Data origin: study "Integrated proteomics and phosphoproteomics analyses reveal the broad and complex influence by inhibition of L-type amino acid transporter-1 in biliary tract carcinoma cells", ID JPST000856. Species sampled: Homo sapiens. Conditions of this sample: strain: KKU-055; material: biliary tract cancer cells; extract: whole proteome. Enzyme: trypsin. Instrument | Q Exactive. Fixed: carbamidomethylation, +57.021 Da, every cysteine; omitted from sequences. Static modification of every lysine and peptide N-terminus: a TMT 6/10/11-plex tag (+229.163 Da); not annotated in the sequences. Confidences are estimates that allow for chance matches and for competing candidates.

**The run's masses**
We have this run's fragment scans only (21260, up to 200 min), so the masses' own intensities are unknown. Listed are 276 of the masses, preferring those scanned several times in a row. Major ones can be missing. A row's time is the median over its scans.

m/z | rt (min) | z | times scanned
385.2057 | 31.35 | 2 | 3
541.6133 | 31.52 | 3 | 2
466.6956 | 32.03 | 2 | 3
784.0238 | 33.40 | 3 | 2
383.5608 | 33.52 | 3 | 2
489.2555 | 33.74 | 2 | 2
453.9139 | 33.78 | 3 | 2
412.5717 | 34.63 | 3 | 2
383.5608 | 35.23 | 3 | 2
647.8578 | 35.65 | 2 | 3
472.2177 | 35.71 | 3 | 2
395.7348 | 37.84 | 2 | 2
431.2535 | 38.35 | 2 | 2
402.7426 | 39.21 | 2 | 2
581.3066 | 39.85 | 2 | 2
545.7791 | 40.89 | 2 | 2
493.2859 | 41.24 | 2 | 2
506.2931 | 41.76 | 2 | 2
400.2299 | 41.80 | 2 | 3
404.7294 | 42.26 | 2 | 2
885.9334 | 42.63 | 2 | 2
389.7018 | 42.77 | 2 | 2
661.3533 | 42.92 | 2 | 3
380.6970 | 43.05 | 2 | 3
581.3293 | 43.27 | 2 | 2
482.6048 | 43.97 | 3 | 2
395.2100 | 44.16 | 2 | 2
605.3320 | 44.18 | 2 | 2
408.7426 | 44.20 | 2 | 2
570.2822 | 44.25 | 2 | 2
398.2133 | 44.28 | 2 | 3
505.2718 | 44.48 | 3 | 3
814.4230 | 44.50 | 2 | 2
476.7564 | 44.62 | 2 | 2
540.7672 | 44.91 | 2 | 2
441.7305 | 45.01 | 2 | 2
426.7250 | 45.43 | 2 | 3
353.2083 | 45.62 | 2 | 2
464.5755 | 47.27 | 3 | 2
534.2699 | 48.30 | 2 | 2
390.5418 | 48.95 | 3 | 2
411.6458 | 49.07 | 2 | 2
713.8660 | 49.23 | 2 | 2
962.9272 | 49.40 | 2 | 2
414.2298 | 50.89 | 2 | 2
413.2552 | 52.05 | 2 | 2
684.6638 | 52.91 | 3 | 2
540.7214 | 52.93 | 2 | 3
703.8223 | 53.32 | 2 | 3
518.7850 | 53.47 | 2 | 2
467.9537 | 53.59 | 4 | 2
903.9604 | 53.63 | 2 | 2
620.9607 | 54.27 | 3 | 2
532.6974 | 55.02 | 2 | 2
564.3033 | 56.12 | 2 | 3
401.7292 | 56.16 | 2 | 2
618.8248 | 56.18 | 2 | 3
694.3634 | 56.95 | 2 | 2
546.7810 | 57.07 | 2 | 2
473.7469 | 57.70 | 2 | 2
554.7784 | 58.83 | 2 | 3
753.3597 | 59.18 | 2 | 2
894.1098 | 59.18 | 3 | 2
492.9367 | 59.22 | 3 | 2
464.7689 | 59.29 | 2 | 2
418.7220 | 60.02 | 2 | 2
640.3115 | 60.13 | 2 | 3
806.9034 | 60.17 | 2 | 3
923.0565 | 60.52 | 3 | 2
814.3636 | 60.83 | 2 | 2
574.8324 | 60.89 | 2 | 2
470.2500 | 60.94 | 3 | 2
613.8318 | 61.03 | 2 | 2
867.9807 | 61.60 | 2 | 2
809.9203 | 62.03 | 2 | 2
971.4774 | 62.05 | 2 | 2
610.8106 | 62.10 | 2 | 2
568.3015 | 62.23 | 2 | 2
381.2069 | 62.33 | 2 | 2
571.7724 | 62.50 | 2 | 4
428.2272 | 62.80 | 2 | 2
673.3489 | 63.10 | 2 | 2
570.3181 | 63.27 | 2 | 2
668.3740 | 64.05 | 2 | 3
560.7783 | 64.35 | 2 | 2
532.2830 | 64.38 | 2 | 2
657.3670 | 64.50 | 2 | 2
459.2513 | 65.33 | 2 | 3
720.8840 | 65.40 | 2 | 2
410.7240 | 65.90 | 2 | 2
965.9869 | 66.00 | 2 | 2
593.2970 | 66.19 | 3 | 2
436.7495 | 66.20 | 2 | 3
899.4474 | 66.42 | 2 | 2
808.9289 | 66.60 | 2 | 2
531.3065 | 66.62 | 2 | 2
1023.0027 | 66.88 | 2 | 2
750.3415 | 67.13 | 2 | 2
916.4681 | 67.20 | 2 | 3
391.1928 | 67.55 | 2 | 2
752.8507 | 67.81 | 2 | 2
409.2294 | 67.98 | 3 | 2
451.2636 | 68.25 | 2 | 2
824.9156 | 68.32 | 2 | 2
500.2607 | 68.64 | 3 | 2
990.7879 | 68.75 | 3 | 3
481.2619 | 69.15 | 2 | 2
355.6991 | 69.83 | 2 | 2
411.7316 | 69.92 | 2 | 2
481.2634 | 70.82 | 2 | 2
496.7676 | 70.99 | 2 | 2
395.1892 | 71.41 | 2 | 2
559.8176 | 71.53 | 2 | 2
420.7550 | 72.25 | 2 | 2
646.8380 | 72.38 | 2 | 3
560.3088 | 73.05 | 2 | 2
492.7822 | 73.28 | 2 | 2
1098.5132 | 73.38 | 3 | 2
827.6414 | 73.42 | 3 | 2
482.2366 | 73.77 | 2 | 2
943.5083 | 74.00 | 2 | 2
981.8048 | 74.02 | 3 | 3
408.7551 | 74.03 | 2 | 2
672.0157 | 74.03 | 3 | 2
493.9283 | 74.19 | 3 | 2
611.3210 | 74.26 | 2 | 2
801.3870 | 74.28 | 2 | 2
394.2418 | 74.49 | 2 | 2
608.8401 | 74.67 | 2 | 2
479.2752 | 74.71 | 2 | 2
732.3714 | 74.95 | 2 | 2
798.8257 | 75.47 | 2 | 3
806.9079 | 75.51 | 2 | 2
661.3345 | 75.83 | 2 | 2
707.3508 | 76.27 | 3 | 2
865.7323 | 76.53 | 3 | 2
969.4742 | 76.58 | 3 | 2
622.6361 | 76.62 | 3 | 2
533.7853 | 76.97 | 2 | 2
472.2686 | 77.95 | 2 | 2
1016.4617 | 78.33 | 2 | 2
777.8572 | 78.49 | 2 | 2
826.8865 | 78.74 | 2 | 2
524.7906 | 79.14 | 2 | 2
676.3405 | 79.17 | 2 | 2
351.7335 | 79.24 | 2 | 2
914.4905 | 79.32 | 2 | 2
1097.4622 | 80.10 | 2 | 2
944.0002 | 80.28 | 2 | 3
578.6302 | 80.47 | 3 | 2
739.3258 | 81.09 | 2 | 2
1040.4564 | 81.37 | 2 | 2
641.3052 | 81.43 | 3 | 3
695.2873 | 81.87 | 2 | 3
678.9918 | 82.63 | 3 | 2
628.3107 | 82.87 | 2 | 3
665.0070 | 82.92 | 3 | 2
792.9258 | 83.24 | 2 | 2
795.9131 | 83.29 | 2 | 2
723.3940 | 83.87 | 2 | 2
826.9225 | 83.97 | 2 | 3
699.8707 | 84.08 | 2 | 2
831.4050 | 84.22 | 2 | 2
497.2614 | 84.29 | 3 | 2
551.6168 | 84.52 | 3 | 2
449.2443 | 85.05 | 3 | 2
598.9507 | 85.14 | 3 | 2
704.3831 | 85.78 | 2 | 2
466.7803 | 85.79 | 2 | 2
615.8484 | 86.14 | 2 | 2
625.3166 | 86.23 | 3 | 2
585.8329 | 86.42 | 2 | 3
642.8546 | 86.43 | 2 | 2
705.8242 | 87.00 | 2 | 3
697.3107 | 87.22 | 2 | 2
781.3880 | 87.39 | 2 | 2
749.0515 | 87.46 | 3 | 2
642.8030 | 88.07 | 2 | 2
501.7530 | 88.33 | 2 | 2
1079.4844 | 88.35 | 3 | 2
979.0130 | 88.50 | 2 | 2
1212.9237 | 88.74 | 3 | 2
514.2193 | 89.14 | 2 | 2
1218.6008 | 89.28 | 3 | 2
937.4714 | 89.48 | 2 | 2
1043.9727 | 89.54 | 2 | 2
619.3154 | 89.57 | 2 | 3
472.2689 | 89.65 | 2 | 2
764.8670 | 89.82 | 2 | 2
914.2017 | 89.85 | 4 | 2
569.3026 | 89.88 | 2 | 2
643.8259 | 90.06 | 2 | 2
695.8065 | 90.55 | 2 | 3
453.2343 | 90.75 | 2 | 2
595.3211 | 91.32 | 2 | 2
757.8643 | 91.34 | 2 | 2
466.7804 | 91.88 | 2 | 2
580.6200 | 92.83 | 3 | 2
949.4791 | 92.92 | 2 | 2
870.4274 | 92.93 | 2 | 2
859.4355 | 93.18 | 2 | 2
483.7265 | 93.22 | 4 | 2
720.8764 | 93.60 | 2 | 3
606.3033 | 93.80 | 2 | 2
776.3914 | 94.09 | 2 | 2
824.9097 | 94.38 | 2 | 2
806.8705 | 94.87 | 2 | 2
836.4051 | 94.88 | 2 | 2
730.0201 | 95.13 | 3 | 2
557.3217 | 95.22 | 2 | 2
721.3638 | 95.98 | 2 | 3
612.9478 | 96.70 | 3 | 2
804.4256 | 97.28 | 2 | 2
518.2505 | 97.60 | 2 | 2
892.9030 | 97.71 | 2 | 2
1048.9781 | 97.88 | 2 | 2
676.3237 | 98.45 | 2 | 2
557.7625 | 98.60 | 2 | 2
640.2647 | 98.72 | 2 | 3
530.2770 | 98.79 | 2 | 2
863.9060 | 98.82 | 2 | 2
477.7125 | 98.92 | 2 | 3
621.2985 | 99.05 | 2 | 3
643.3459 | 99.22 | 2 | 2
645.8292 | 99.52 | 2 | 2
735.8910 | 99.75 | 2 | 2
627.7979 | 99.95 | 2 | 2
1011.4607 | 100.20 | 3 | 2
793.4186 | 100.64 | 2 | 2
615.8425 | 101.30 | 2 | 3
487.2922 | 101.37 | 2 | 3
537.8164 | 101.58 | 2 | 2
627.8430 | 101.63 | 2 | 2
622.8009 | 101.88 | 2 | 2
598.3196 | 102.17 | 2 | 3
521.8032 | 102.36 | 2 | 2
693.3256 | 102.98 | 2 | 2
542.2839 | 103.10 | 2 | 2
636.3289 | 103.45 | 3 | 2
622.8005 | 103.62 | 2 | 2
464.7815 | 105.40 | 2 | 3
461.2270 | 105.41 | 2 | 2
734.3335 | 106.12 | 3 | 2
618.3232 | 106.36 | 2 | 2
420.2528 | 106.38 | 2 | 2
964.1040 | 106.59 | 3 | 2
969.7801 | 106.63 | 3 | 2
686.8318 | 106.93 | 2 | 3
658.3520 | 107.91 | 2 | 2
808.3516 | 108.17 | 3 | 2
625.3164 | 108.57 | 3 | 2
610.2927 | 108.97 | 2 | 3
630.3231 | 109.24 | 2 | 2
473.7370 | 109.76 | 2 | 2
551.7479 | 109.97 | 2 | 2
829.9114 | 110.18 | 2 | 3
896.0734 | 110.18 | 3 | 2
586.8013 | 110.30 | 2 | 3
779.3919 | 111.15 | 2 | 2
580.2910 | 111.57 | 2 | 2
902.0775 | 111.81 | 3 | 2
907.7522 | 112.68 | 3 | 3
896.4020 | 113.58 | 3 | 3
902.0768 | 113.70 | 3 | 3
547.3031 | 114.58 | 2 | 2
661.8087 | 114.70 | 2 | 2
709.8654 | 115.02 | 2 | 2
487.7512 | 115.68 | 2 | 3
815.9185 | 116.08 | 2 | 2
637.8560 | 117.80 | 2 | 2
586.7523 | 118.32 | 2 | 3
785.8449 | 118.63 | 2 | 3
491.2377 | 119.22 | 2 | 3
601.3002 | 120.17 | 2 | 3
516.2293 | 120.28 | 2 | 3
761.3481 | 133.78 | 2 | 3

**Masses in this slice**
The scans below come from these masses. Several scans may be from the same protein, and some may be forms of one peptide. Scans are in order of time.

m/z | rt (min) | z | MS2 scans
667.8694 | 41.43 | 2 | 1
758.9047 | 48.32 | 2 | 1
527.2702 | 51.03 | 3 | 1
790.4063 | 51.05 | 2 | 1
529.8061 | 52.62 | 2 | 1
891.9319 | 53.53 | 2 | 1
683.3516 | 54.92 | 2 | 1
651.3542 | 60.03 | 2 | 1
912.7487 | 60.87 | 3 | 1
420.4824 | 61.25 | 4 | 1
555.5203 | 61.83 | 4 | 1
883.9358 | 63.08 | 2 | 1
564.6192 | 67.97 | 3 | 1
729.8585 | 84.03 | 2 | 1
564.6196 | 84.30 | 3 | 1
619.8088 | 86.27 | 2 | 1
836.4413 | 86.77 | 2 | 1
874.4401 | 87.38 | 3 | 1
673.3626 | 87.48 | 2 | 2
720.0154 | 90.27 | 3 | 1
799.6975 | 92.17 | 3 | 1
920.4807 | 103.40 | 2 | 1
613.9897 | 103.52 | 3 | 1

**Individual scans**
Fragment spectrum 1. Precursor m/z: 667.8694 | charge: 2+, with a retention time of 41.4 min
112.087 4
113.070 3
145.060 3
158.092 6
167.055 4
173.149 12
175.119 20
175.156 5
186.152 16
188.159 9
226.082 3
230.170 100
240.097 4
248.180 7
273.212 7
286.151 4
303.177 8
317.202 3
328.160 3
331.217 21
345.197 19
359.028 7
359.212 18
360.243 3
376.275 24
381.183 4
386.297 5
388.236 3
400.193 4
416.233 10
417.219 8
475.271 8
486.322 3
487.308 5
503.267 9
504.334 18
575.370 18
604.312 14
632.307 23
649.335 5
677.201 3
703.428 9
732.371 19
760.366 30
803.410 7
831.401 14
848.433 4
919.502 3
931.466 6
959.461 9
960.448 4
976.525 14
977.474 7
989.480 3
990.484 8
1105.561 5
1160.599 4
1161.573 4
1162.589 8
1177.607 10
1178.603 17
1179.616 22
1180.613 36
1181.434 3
What it could be:
* EGSEQAQK (very strong)
Source protein: Choline kinase alpha (CHKA, P35790)
Fragment ions: 230.170 tag ion, 760.366 b5, 376.275 y1, 632.307 b4, 331.217 a1, 732.371 a5, 359.212 b1, 575.370 y3, 504.334 y2, 831.401 b6, 604.312 a4, 976.525 y7, 416.233 b2, 959.461 b7, 503.267 b3, 703.428 y4, 475.271 a3, 803.410 a6, 931.466 a7, 487.308 y2-NH3, 328.160 int QAQ, 919.502 y6, 388.236 a2, 486.322 y2-H2O

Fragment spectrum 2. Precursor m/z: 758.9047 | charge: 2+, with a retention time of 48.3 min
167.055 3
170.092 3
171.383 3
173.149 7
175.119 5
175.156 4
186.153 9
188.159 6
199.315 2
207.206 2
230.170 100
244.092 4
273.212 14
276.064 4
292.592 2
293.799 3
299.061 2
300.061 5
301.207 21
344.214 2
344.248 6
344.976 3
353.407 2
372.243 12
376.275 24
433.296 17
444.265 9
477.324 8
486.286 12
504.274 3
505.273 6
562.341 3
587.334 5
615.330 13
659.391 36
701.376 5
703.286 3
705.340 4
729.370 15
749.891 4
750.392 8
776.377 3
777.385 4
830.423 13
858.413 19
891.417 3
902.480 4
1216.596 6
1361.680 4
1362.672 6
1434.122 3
What it could be:
* AANENEPEGK (very strong)
Source protein: Disks large-associated protein 5 (DLGAP5, Q15398)
Fragment ions: 230.170 tag ion, 659.391 y4, 376.275 y1, 301.207 b1, 858.413 b6, 433.296 y2, 729.370 b5, 273.212 a1, 615.330 b4, 830.423 a6, 372.243 b2, 486.286 b3, 750.392 precursor-NH3²⁺, 1216.596 y9, 344.248 a2, 701.376 a5, 587.334 a4, 902.480 y6, 749.891 precursor-H2O²⁺, 244.092 int NE, 562.341 y3

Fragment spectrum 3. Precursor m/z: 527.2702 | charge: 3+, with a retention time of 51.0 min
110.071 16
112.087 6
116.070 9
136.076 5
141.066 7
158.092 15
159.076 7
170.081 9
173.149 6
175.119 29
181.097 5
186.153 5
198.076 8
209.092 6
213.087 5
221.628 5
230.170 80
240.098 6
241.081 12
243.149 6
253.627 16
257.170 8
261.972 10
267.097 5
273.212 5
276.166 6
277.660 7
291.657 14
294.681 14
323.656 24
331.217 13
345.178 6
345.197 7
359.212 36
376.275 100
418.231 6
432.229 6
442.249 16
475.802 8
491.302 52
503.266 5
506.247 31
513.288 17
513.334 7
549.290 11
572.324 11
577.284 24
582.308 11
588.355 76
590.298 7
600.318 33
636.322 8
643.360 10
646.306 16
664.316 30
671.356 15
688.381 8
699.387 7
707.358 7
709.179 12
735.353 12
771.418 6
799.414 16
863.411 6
What it could be:
* EM(ox)ASAQEPDK (strong)
Source protein: [F-actin]-monooxygenase MICAL2 (MICAL2, O94851)
Fragment ions: 376.275 y1, 230.170 tag ion, 588.355 y3, 491.302 y2, 359.212 b1, 600.318 b4-CH4SO, 506.247 b2, 664.316 b4, 577.284 b3, 513.288 b3-CH4SO, 646.306 b4-H2O, 799.414 b6-CH4SO, 442.249 b2-CH4SO, 671.356 b5-CH4SO, 294.681 y3²⁺, 331.217 a1, 735.353 b5, 549.290 a3, 636.322 a4, 699.387 y4-H2O, 707.358 a5, 141.066 int AS-H2O, 159.076 int AS, 863.411 b6, 213.087 int PD

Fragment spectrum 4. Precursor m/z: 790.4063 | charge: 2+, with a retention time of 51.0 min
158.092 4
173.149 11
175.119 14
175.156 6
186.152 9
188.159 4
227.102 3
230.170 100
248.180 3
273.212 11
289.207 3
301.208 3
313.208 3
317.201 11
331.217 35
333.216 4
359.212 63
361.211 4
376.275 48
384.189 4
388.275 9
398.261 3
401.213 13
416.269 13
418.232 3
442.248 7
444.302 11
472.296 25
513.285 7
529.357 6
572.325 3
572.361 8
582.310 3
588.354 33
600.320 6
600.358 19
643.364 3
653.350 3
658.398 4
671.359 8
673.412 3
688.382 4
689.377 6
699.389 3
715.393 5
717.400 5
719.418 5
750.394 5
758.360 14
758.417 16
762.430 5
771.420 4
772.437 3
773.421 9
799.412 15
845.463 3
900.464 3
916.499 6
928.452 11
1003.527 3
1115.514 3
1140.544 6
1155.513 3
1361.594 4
Same neutral mass as scan 3, at another charge and at about the same time. The peaks in common include that scan's b1, y1 and y3.
What it could be:
* EM(ox)ASAQEPDK (very strong)
Source protein: [F-actin]-monooxygenase MICAL2 (MICAL2, O94851)
Fragment ions: 230.170 tag ion, 359.212 b1, 376.275 y1, 331.217 a1, 588.354 y3, 799.412 b6-CH4SO, 671.359 b5-CH4SO, 442.248 b2-CH4SO, 513.285 b3-CH4SO, 1140.544 b9-CH4SO, 600.320 b4-CH4SO, 916.499 y6, 717.400 y4, 1003.527 y7, 699.389 y4-H2O, 845.463 y5

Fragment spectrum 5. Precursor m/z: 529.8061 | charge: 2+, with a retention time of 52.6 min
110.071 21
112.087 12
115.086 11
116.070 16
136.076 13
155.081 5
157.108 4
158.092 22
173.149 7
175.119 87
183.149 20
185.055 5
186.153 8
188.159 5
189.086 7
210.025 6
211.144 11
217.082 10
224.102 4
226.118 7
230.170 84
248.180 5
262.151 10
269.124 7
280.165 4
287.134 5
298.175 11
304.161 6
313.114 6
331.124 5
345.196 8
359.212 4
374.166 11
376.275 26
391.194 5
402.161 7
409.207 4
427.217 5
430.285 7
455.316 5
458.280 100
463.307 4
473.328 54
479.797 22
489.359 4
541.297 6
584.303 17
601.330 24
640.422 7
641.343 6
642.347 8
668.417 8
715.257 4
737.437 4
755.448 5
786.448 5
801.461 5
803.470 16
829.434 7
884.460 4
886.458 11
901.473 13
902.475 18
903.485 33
What it could be: no reliable match

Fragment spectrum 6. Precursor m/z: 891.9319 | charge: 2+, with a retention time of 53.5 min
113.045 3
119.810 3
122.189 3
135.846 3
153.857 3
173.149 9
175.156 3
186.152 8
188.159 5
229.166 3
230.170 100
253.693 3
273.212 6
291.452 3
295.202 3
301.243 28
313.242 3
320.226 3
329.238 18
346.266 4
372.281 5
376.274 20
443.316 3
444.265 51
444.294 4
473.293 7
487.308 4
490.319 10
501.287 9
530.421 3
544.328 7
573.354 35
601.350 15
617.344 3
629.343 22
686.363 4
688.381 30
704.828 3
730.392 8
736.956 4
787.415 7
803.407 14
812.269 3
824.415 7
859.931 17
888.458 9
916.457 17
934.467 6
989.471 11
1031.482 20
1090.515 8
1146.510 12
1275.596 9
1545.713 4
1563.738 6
What it could be:
* VDGQTGEN(deam)DM(ox)NK (strong)
Source protein: [F-actin]-monooxygenase MICAL2 (MICAL2, O94851)
Fragment ions: 230.170 tag ion, 444.265 b2, 573.354 y3-CH4SO, 688.381 y4-CH4SO, 301.243 a1, 629.343 b4, 1031.482 b8, 376.274 y1, 329.238 b1, 859.931 precursor-CH4SO²⁺, 916.457 b7, 601.350 a4, 803.407 y5-CH4SO, 1146.510 b9, 989.471 y7-CH4SO, 490.319 y2, 1275.596 y10-CH4SO, 501.287 b3, 888.458 a7, 730.392 b5, 1090.515 y8-CH4SO, 787.415 b6, 473.293 a3

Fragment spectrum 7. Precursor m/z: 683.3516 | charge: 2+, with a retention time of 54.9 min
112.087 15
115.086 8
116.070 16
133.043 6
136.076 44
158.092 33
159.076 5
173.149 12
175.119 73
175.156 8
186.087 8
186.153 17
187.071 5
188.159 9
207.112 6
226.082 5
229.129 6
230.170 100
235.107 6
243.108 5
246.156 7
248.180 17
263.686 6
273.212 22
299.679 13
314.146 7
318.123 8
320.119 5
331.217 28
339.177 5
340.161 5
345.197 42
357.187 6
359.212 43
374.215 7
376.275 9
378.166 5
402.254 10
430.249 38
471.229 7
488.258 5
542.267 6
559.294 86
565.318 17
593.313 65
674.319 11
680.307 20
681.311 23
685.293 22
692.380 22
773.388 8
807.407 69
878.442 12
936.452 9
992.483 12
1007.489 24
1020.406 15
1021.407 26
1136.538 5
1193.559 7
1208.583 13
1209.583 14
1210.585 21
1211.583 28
What it could be:
* EAYVN(deam)ANQAR (very strong)
Source protein: Mini-chromosome maintenance complex-binding protein (MCMBP, Q9BTE3)
Fragment ions: 230.170 tag ion, 559.294 y5, 175.119 y1, 807.407 b5, 593.313 b3, 136.076 immonium Y, 359.212 b1, 430.249 b2, 158.092 y1-NH3, 331.217 a1, 1007.489 y9, 692.380 b4, 565.318 a3, 112.087 immonium R-NH3, 878.442 b6, 992.483 b7, 674.319 y6, 402.254 a2, 936.452 y8, 773.388 y7, 186.087 int AN, 471.229 y4-NH3, 246.156 y2, 374.215 y3, 314.146 int ANQ, 542.267 y5-NH3, 235.107 int AY, 357.187 y3-NH3, 229.129 y2-NH3, 207.112 int AY-CO, 243.108 int NQ, 488.258 y4, 378.166 int YVN(deam), 187.071 int N(deam)A, 159.076 int N(deam)A-CO

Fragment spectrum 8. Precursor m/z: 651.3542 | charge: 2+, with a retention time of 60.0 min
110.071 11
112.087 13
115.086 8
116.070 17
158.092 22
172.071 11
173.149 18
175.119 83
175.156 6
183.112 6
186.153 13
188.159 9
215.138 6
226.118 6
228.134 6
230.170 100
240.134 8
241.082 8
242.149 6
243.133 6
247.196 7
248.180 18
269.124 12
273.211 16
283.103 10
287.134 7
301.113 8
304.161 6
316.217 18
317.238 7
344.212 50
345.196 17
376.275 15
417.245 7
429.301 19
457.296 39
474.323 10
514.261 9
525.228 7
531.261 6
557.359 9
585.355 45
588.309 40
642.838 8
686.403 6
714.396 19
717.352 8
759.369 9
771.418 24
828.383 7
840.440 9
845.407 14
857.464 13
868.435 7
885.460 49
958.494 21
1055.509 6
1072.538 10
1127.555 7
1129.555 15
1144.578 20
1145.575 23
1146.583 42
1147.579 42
What it could be:
* NLQEGNLER (very strong)
Source protein: Transmembrane emp24 domain-containing protein 1 (TMED1, Q13445)
Fragment ions: 230.170 tag ion, 175.119 y1, 344.212 b1, 885.460 b6, 585.355 b3, 588.309 y5, 457.296 b2, 771.418 b5, 158.092 y1-NH3, 958.494 y8, 429.301 a2, 714.396 b4, 316.217 a1, 845.407 y7, 112.087 immonium R-NH3, 857.464 a6, 172.071 int GN, 283.103 int EGN-H2O, 557.359 a3, 514.261 y4-NH3, 642.838 precursor-NH3²⁺, 717.352 y6, 301.113 int EGN, 287.134 y2-NH3, 828.383 y7-NH3, 868.435 b6-NH3, 417.245 y3, 242.149 int LQ, 215.138 int LE-CO, 304.161 y2, 228.134 int NL, 243.133 int LE, 686.403 a4

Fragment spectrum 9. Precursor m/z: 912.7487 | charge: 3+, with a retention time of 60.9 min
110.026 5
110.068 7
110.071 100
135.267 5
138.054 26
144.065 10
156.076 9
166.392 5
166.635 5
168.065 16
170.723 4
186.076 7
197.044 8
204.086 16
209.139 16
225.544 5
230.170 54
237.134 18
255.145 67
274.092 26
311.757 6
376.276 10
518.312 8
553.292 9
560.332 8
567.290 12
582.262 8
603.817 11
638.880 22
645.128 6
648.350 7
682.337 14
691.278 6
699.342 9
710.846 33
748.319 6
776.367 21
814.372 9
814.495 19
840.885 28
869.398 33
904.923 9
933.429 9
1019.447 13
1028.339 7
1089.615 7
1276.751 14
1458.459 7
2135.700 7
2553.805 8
What it could be:
* SSRPSSSQSTEGMEGAGGN(deam)GSSNVHV (strong)
Source protein: Polycystin-2 (PKD2, Q13563)
Fragment ions: 110.071 immonium H, 255.145 y2, 230.170 tag ion, 869.398 b15²⁺, 710.846 b12²⁺, 840.885 b14²⁺, 776.367 b13²⁺, 237.134 y2-H2O, 682.337 b11²⁺, 1019.447 b19²⁺, 567.290 b9²⁺, 699.342 y7, 933.429 b17²⁺, 904.923 b16²⁺, 814.372 y8, 560.332 b3

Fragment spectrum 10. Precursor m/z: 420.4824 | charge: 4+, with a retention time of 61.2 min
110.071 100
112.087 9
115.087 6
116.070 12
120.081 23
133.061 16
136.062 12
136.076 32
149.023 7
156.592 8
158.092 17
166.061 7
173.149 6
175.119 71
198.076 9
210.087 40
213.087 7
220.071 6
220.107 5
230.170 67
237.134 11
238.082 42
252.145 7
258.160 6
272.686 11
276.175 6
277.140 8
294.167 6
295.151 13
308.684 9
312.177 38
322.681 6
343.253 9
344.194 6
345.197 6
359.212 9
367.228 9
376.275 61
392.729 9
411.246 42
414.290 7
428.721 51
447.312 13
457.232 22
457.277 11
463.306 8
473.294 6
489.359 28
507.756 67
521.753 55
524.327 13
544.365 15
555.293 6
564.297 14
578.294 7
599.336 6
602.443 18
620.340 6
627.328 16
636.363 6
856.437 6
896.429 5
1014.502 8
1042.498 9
What it could be:
* EREPDGELLVHR (very strong)
Source protein: OTU domain-containing protein 7B (OTUD7B, Q6GQQ9)
Fragment ions: 110.071 immonium H, 175.119 y1, 230.170 tag ion, 521.753 b7²⁺, 428.721 b5²⁺, 411.246 y3, 312.177 y2, 457.232 b6²⁺, 158.092 y1-NH3, 627.328 b3-NH3, 524.327 y4, 295.151 y2-NH3, 237.134 int VH, 1042.498 b7, 359.212 b1, 112.087 immonium R-NH3, 1014.502 a7, 156.592 y2²⁺, 578.294 b8²⁺, 213.087 int PD, 258.160 b2²⁺, 322.681 b3²⁺, 294.167 y2-H2O, 856.437 b5, 896.429 b6-NH3

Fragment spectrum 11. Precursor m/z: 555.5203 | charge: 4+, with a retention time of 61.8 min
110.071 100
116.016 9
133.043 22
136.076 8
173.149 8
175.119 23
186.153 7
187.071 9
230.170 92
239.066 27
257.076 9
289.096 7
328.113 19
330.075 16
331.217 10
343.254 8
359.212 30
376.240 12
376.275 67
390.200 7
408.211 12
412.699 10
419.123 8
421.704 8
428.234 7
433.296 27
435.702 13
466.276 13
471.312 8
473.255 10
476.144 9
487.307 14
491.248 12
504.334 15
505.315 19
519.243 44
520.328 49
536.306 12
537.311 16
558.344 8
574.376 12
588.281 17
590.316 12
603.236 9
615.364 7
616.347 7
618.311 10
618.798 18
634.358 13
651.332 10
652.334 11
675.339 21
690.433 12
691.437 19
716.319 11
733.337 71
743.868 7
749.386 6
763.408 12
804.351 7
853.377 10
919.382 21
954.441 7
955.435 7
What it could be:
* ECVDHLSRDEDEEK (very strong)
Source protein: Wings apart-like protein homolog (WAPL, Q7Z5K2)
Fragment ions: 110.071 immonium H, 230.170 tag ion, 733.337 b4, 376.275 y1, 519.243 b2, 359.212 b1, 133.043 immonium C(cam), 675.339 y9²⁺, 505.315 y2, 618.798 y8²⁺, 487.307 y2-H2O, 435.702 b5²⁺, 634.358 y3, 491.248 a2, 590.316 a3, 618.311 b3, 331.217 a1, 616.347 y3-H2O, 743.868 y10²⁺, 749.386 y4

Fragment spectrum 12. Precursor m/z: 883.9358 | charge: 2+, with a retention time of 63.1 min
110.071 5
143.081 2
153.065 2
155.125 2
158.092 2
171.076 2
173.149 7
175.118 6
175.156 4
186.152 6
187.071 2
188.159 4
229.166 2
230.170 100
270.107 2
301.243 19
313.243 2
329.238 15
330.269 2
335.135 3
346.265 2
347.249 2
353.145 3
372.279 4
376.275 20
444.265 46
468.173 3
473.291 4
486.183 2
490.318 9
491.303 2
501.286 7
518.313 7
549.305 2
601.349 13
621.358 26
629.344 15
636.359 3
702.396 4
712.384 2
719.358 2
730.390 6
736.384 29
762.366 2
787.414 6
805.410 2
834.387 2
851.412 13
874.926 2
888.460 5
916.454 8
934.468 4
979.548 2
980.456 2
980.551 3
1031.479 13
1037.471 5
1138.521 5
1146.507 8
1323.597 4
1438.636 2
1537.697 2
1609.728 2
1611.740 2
Relative to scan 6, this peptide measures about 15.99 Da lighter. Recurring here: that scan's b4, b5, b6, b7, b8, b9, y1 and y2.
What it could be:
* VDGQTGEN(deam)DMNK (very strong)
Source protein: [F-actin]-monooxygenase MICAL2 (MICAL2, O94851)
Fragment ions: 230.170 tag ion, 444.265 b2, 736.384 y4, 621.358 y3, 376.275 y1, 301.243 a1, 329.238 b1, 629.344 b4, 601.349 a4, 1031.479 b8, 851.412 y5, 490.318 y2, 916.454 b7, 1146.507 b9, 501.286 b3, 730.390 b5, 787.414 b6, 1037.471 y7, 888.460 a7, 1138.521 y8, 1323.597 y10, 702.396 a5, 473.291 a3, 874.926 precursor-H2O²⁺, 834.387 y5-NH3, 712.384 b5-H2O, 1438.636 y11, 980.456 y6, 187.071 int GE, 719.358 y4-NH3

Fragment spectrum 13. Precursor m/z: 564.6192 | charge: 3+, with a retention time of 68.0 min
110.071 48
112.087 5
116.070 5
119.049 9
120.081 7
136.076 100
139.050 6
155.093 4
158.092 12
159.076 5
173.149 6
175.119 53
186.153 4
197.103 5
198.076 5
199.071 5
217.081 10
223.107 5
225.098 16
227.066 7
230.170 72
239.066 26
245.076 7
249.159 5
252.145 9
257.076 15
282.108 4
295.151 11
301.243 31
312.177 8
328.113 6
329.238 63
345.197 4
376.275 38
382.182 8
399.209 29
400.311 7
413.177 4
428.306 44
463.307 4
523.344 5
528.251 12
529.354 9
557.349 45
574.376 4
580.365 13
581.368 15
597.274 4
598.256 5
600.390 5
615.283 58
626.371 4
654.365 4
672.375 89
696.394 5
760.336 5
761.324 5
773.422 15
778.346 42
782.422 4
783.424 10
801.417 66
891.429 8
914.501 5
What it could be:
* VVEN(deam)EIYSESHR (very strong)
Source protein: Isoform 3 of RCC1-like G exchanging factor-like protein (RCC1L, Q96I51-3) (or a close relative)
Fragment ions: 136.076 immonium Y, 672.375 b4, 230.170 tag ion, 801.417 b5, 329.238 b1, 615.283 y5, 175.119 y1, 110.071 immonium H, 557.349 b3, 428.306 b2, 778.346 y6, 301.243 a1, 399.209 y3, 225.098 int SH, 773.422 a5, 528.251 y4, 158.092 y1-NH3, 295.151 y2-NH3, 217.081 int SE, 529.354 a3, 891.429 y7, 382.182 y3-NH3, 312.177 y2, 400.311 a2, 227.066 int EN(deam)-H2O, 245.076 int EN(deam), 112.087 immonium R-NH3, 760.336 y6-H2O, 199.071 int SE-H2O, 197.103 int SH-CO, 761.324 y6-NH3, 914.501 b6, 598.256 y5-NH3, 597.274 y5-H2O, 654.365 b4-H2O

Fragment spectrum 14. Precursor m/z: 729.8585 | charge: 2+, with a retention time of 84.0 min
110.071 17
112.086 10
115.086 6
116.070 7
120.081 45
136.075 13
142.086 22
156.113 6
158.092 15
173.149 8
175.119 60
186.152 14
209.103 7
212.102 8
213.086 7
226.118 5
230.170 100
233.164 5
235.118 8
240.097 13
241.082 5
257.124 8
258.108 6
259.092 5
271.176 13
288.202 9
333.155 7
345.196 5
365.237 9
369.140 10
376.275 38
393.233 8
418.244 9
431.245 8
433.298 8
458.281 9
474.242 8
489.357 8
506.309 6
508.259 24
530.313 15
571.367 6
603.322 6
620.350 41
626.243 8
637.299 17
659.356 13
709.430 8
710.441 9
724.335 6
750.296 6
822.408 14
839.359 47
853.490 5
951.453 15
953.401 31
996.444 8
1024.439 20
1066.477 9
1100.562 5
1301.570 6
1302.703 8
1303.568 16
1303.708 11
What it could be:
* YDESDNAFIR (very strong)
Source protein: Mitochondrial import inner membrane translocase subunit TIM44 (TIMM44, O43615)
Fragment ions: 230.170 tag ion, 175.119 y1, 839.359 b5, 120.081 immonium F, 620.350 y5, 953.401 b6, 508.259 b2, 1024.439 b7, 637.299 b3, 951.453 y8, 158.092 y1-NH3, 822.408 y7, 136.075 immonium Y, 271.176 y2-NH3, 112.086 immonium R-NH3, 365.237 a1, 288.202 y2, 418.244 y3-NH3, 1066.477 y9, 996.444 a7, 393.233 b1, 333.155 int NAF, 506.309 y4, 603.322 y5-NH3, 724.335 b4

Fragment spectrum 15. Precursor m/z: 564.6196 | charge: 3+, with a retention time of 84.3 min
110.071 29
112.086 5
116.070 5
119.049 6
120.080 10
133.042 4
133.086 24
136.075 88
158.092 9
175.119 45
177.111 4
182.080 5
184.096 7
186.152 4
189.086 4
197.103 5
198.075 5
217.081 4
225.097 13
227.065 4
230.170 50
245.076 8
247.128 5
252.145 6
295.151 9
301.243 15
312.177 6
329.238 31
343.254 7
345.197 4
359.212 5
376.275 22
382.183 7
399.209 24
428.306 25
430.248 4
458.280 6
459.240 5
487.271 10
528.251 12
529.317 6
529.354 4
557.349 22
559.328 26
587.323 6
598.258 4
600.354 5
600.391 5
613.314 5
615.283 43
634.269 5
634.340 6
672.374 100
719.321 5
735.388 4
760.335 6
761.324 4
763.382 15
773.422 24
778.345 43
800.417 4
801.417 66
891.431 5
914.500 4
Same precursor as scan 13, but 16 min later. Recurring here: that scan's b6, y1, y2, y3, y4, y5, y6 and y7.
What it could be:
* VVEN(deam)EIYSESHR (very strong)
Source protein: Isoform 3 of RCC1-like G exchanging factor-like protein (RCC1L, Q96I51-3) (or a close relative)
Fragment ions: 672.374 b4, 136.075 immonium Y, 801.417 b5, 230.170 tag ion, 175.119 y1, 778.345 y6, 615.283 y5, 329.238 b1, 110.071 immonium H, 428.306 b2, 773.422 a5, 399.209 y3, 557.349 b3, 301.243 a1, 225.097 int SH, 528.251 y4, 158.092 y1-NH3, 295.151 y2-NH3, 245.076 int EN(deam), 382.183 y3-NH3, 312.177 y2, 760.335 y6-H2O, 112.086 immonium R-NH3, 197.103 int SH-CO, 891.431 y7, 227.065 int EN(deam)-H2O, 217.081 int SE, 529.354 a3, 189.086 int SE-CO, 914.500 b6, 598.258 y5-NH3, 761.324 y6-NH3

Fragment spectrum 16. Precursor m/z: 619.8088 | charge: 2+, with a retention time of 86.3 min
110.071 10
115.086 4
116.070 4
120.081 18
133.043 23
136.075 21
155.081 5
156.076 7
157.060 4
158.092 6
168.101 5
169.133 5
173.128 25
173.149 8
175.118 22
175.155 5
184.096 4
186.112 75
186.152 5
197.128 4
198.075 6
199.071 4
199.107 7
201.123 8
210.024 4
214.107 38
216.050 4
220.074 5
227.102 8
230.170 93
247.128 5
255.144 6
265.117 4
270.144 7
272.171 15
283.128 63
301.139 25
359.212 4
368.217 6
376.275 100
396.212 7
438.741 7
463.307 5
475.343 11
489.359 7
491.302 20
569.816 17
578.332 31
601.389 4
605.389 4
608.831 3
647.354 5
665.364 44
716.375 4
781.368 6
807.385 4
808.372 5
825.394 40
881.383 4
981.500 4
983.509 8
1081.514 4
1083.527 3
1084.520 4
What it could be: not identified

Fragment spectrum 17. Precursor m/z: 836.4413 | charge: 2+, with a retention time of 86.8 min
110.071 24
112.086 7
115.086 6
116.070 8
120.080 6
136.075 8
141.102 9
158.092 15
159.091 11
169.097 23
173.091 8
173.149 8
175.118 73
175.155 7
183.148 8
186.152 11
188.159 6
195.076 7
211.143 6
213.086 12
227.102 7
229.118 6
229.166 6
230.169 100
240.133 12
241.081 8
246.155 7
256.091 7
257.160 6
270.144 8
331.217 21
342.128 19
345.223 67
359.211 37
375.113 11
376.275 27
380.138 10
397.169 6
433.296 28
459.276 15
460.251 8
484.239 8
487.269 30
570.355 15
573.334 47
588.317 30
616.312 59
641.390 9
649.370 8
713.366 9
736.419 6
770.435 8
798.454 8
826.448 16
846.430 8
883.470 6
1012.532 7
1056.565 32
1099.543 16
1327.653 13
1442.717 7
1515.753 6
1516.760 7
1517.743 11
What it could be:
* EQEPIGTDLDAVR (very strong)
Source protein: Myb-related protein B (MYBL2, P10244)
Fragment ions: 230.169 tag ion, 175.118 y1, 345.223 y3, 616.312 b3, 573.334 y5, 359.211 b1, 1056.565 y10, 588.317 a3, 487.269 b2, 331.217 a1, 1099.543 b8, 826.448 b5, 459.276 a2, 158.092 y1-NH3, 1327.653 b10, 713.366 b4, 484.239 int PIGTD, 183.148 int PI-CO, 798.454 a5, 846.430 y8, 460.251 y4, 227.102 int EP, 112.086 immonium R-NH3, 229.118 int DL, 883.470 b6, 257.160 y2-NH3, 211.143 int PI

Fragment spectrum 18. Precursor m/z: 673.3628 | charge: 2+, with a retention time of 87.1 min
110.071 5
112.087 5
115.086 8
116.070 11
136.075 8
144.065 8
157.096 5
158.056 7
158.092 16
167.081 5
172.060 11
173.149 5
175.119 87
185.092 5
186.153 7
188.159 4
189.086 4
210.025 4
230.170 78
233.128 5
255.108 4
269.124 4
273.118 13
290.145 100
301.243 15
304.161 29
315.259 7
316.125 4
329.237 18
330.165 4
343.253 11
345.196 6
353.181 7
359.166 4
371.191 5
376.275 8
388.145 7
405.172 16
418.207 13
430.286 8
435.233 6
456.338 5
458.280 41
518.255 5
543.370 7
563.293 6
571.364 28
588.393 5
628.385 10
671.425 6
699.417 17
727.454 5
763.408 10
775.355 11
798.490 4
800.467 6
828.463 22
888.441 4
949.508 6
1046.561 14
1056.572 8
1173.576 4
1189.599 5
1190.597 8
What it could be:
* LLDGVAEDER (very strong)
Source protein: Polycystin-2 (PKD2, Q13563)
Fragment ions: 175.119 y1, 230.170 tag ion, 304.161 y2, 571.364 b3, 158.092 y1-NH3, 775.355 y7, 343.253 b1, 628.385 b4, 543.370 a3, 315.259 a1, 112.087 immonium R-NH3, 727.454 b5, 456.338 b2, 798.490 b6

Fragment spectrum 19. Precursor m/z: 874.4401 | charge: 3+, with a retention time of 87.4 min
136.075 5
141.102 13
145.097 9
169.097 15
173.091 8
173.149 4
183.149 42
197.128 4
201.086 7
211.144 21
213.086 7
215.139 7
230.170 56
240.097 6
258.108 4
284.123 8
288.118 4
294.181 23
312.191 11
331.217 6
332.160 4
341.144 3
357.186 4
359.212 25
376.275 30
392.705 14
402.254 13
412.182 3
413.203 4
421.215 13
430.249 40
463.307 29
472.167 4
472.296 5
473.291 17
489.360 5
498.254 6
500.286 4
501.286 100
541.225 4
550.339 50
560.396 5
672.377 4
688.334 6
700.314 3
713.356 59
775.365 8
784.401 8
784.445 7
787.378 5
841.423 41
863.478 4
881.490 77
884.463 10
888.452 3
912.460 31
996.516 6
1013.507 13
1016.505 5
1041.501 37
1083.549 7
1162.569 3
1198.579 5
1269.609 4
What it could be:
* EAAPDAGAEPITADSDPAYSSK (very strong)
Source protein: Cell cycle and apoptosis regulator protein 2 (CCAR2, Q8N163)
Fragment ions: 501.286 b3, 881.490 y6, 230.170 tag ion, 550.339 y3, 183.149 int PI-CO, 841.423 b7, 430.249 b2, 1041.501 b9, 912.460 b8, 376.275 y1, 463.307 y2, 359.212 b1, 294.181 int PIT-H2O, 211.144 int PI, 473.291 a3, 169.097 int AP, 402.254 a2, 1013.507 a9, 141.102 int AP-CO, 312.191 int PIT, 884.463 a8, 145.097 int TA-CO, 784.401 b6, 173.091 int TA, 284.123 int APD, 213.086 int PD, 784.445 y5, 201.086 int AE, 215.139 int IT, 1083.549 y8, 331.217 a1, 240.097 int GAE-H2O, 498.254 int PITAD, 996.516 y7, 1198.579 y9, 136.075 immonium Y, 288.118 int TAD, 258.108 int GAE, 863.478 y6-H2O, 541.225 int PDAGAE, 197.128 int IT-H2O, 332.160 int PAY, 1269.609 y10, 412.182 int PDAGA, 341.144 int PDAG

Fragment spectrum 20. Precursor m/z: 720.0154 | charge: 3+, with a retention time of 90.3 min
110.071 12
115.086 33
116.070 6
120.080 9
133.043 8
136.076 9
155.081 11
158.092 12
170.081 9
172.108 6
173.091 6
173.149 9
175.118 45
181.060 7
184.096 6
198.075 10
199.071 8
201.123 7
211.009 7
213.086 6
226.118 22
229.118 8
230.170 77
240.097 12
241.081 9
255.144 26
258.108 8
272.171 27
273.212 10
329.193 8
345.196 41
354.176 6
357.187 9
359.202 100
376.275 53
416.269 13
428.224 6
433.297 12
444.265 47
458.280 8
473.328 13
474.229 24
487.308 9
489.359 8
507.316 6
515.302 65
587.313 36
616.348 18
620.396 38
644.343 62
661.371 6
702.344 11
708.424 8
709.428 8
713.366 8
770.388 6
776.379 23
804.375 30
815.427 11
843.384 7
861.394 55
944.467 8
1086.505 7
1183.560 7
What it could be:
* DVAECGPQQELDLN(deam)SPR (very strong)
Source protein: Mini-chromosome maintenance complex-binding protein (MCMBP, Q9BTE3)
Fragment ions: 359.202 y3, 230.170 tag ion, 515.302 b3, 644.343 b4, 861.394 b6, 444.265 b2, 175.118 y1, 345.196 b1, 587.313 y5, 804.375 b5, 272.171 y2, 255.144 y2-NH3, 474.229 y4, 776.379 a5, 226.118 int PQ, 616.348 a4, 416.269 a2, 158.092 y1-NH3, 240.097 int QE-H2O, 702.344 y6, 155.081 int GP, 815.427 y7, 487.308 a3, 944.467 y8, 258.108 int QE, 133.043 immonium C(cam), 229.118 int LD, 843.384 b6-H2O, 1183.560 y10-NH3, 1086.505 b8, 201.123 int LD-CO, 354.176 int PQQ

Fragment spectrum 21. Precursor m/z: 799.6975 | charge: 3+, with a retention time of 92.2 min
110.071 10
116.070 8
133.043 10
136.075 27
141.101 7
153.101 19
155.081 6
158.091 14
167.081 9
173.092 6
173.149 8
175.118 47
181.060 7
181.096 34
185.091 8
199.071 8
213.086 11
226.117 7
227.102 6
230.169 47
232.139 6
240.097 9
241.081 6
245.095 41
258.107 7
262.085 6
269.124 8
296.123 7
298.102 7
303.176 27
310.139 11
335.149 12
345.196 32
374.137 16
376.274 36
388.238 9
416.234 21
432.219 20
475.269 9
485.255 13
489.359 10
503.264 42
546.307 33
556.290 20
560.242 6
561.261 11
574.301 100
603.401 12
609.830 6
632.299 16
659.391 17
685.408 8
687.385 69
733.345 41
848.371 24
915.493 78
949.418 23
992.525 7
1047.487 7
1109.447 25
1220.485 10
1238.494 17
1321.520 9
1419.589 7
What it could be:
* DASALLDPM(ox)ECTDTAEEQR (very strong)
Source protein: Mini-chromosome maintenance complex-binding protein (MCMBP, Q9BTE3)
Fragment ions: 574.301 b4, 915.493 b7, 687.385 b5, 175.118 y1, 230.169 tag ion, 503.264 b3, 733.345 y6, 245.095 int PM(ox), 546.307 a4, 345.196 b1, 303.176 y2, 1109.447 y9, 848.371 y7, 949.418 y8, 416.234 b2, 556.290 b4-H2O, 432.219 y3, 1238.494 y10, 659.391 a5, 374.137 int PM(ox)E, 632.299 y5, 158.091 y1-NH3, 485.255 b3-H2O, 561.261 y4, 213.086 int DP, 133.043 immonium C(cam), 1220.485 y10-H2O, 1321.520 y11-CH4SO, 388.238 a2, 475.269 a3, 240.097 int EQ-H2O, 185.091 int DP-CO, 258.107 int EQ, 262.085 int CT, 173.092 int TA, 155.081 int TA-H2O

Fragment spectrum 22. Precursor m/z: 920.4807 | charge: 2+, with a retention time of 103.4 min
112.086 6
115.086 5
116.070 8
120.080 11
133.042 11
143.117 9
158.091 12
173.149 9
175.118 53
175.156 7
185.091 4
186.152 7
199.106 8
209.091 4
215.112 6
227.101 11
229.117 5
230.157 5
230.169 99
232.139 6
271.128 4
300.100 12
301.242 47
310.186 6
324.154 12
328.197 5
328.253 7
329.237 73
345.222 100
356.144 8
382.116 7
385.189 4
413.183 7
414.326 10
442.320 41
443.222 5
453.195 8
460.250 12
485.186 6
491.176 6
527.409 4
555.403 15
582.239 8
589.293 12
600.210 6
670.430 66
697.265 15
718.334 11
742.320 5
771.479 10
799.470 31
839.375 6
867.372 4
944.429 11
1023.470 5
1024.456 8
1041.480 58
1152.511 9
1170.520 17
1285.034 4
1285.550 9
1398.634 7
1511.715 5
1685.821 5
What it could be:
* VLLDEPPEEEDGLR (very strong)
Source protein: Testis development-related protein (TDRP, Q86YL5)
Fragment ions: 345.222 y3, 230.169 tag ion, 329.237 b1, 670.430 b4, 1041.480 y9, 175.118 y1, 301.242 a1, 442.320 b2, 799.470 b5, 1170.520 y10, 555.403 b3, 697.265 int PPEEED, 158.091 y1-NH3, 324.154 int EPP, 589.293 y5, 460.250 y4, 227.101 int EP, 944.429 y8, 718.334 y6, 771.479 a5, 414.326 a2, 1285.550 y11, 1152.511 y10-H2O, 199.106 int EP-CO, 1024.456 y9-NH3, 356.144 int PEE, 453.195 int EPPE, 582.239 int PPEEE, 1398.634 y12, 112.086 immonium R-NH3, 600.210 int PEEED, 485.186 int PEEE, 1511.715 y13, 328.197 y3-NH3, 1023.470 y9-H2O, 443.222 y4-NH3, 229.117 int LD, 527.409 a3, 209.091 int EP-H2O

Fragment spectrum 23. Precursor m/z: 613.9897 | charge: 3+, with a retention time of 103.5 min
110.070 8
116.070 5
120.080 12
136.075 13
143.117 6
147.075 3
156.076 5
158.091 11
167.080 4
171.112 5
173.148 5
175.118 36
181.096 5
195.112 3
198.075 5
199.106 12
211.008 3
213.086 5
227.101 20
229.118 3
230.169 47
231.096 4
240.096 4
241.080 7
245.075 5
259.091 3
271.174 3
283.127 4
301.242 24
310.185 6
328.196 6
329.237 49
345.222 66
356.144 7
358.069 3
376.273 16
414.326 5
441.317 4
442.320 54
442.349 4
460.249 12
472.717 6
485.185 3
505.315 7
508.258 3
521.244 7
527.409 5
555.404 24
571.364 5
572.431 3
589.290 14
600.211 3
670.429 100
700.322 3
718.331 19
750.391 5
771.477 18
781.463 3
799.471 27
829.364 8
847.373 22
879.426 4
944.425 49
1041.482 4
Same neutral mass as scan 22, in a different charge state and at about the same time. Recurring here: that scan's b5, y1, y3, y4, y5, y6, y8 and y9.
What it could be:
* VLLDEPPEEEDGLR (very strong)
Source protein: Testis development-related protein (TDRP, Q86YL5)
Fragment ions: 670.429 b4, 345.222 y3, 442.320 b2, 329.237 b1, 944.425 y8, 230.169 tag ion, 175.118 y1, 799.471 b5, 555.404 b3, 301.242 a1, 847.373 y7, 227.101 int EP, 718.331 y6, 771.477 a5, 589.290 y5, 199.106 int EP-CO, 460.249 y4, 158.091 y1-NH3, 829.364 y7-H2O, 356.144 int PEE, 241.080 int EE-H2O, 521.244 y9²⁺, 143.117 int GL-CO, 472.717 y8²⁺, 328.196 y3-NH3, 171.112 int GL, 245.075 int DE, 414.326 a2, 527.409 a3, 1041.482 y9, 231.096 int EE-CO, 485.185 int PEEE, 195.112 int PP, 259.091 int EE, 271.174 y2-NH3, 781.463 b5-H2O, 229.118 int LD, 700.322 y6-H2O, 600.211 int PEEED

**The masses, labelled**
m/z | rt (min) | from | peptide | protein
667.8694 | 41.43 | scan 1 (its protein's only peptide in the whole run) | EGSEQAQK | CHKA (rests on one peptide)
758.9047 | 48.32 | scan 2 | AANENEPEGK | DLGAP5
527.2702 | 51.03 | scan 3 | EM(ox)ASAQEPDK | MICAL2
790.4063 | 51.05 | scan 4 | EM(ox)ASAQEPDK | MICAL2
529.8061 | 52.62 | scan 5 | no label | -
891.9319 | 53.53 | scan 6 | VDGQTGEN(deam)DM(ox)NK | MICAL2
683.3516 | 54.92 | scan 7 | EAYVN(deam)ANQAR | MCMBP
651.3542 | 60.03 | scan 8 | NLQEGNLER | TMED1
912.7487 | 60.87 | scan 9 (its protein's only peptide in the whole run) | SSRPSSSQSTEGMEGAGGN(deam)GSSNVHV | PKD2 (rests on one peptide)
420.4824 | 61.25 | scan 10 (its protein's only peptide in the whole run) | EREPDGELLVHR | OTUD7B (rests on one peptide)
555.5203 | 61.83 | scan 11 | ECVDHLSRDEDEEK | WAPL
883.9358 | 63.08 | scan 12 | VDGQTGEN(deam)DMNK | MICAL2
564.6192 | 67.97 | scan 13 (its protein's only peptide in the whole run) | VVEN(deam)EIYSESHR | RCC1L (or a close relative) (rests on one peptide)
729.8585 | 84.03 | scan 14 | YDESDNAFIR | TIMM44
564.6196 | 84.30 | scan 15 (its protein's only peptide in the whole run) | VVEN(deam)EIYSESHR | RCC1L (or a close relative) (rests on one peptide)
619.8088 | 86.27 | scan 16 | no label | -
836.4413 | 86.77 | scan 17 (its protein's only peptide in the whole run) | EQEPIGTDLDAVR | MYBL2 (rests on one peptide)
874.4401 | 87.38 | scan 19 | EAAPDAGAEPITADSDPAYSSK | CCAR2
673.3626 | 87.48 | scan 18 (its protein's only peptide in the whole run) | LLDGVAEDER | PKD2 (rests on one peptide)
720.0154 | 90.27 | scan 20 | DVAECGPQQELDLN(deam)SPR | MCMBP
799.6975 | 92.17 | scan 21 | DASALLDPM(ox)ECTDTAEEQR | MCMBP
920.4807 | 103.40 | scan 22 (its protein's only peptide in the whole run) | VLLDEPPEEEDGLR | TDRP (rests on one peptide)
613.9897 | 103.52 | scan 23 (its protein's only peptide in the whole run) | VLLDEPPEEEDGLR | TDRP (rests on one peptide)

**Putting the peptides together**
- Scans 3, 4, 6 and 12: 2 peptides of [F-actin]-monooxygenase MICAL2 (MICAL2, O94851). These scans cover residues 598-607 and 666-677 of its 1957 residues.
- Scans 7, 20 and 21: 3 peptides of Mini-chromosome maintenance complex-binding protein (MCMBP, Q9BTE3). These scans cover residues 104-120, 143-152 and 277-295 of its 642 residues.
- Scans 9 and 18: 2 peptides of Polycystin-2 (PKD2, Q13563). These scans cover residues 884-893 and 943-968 of its 968 residues.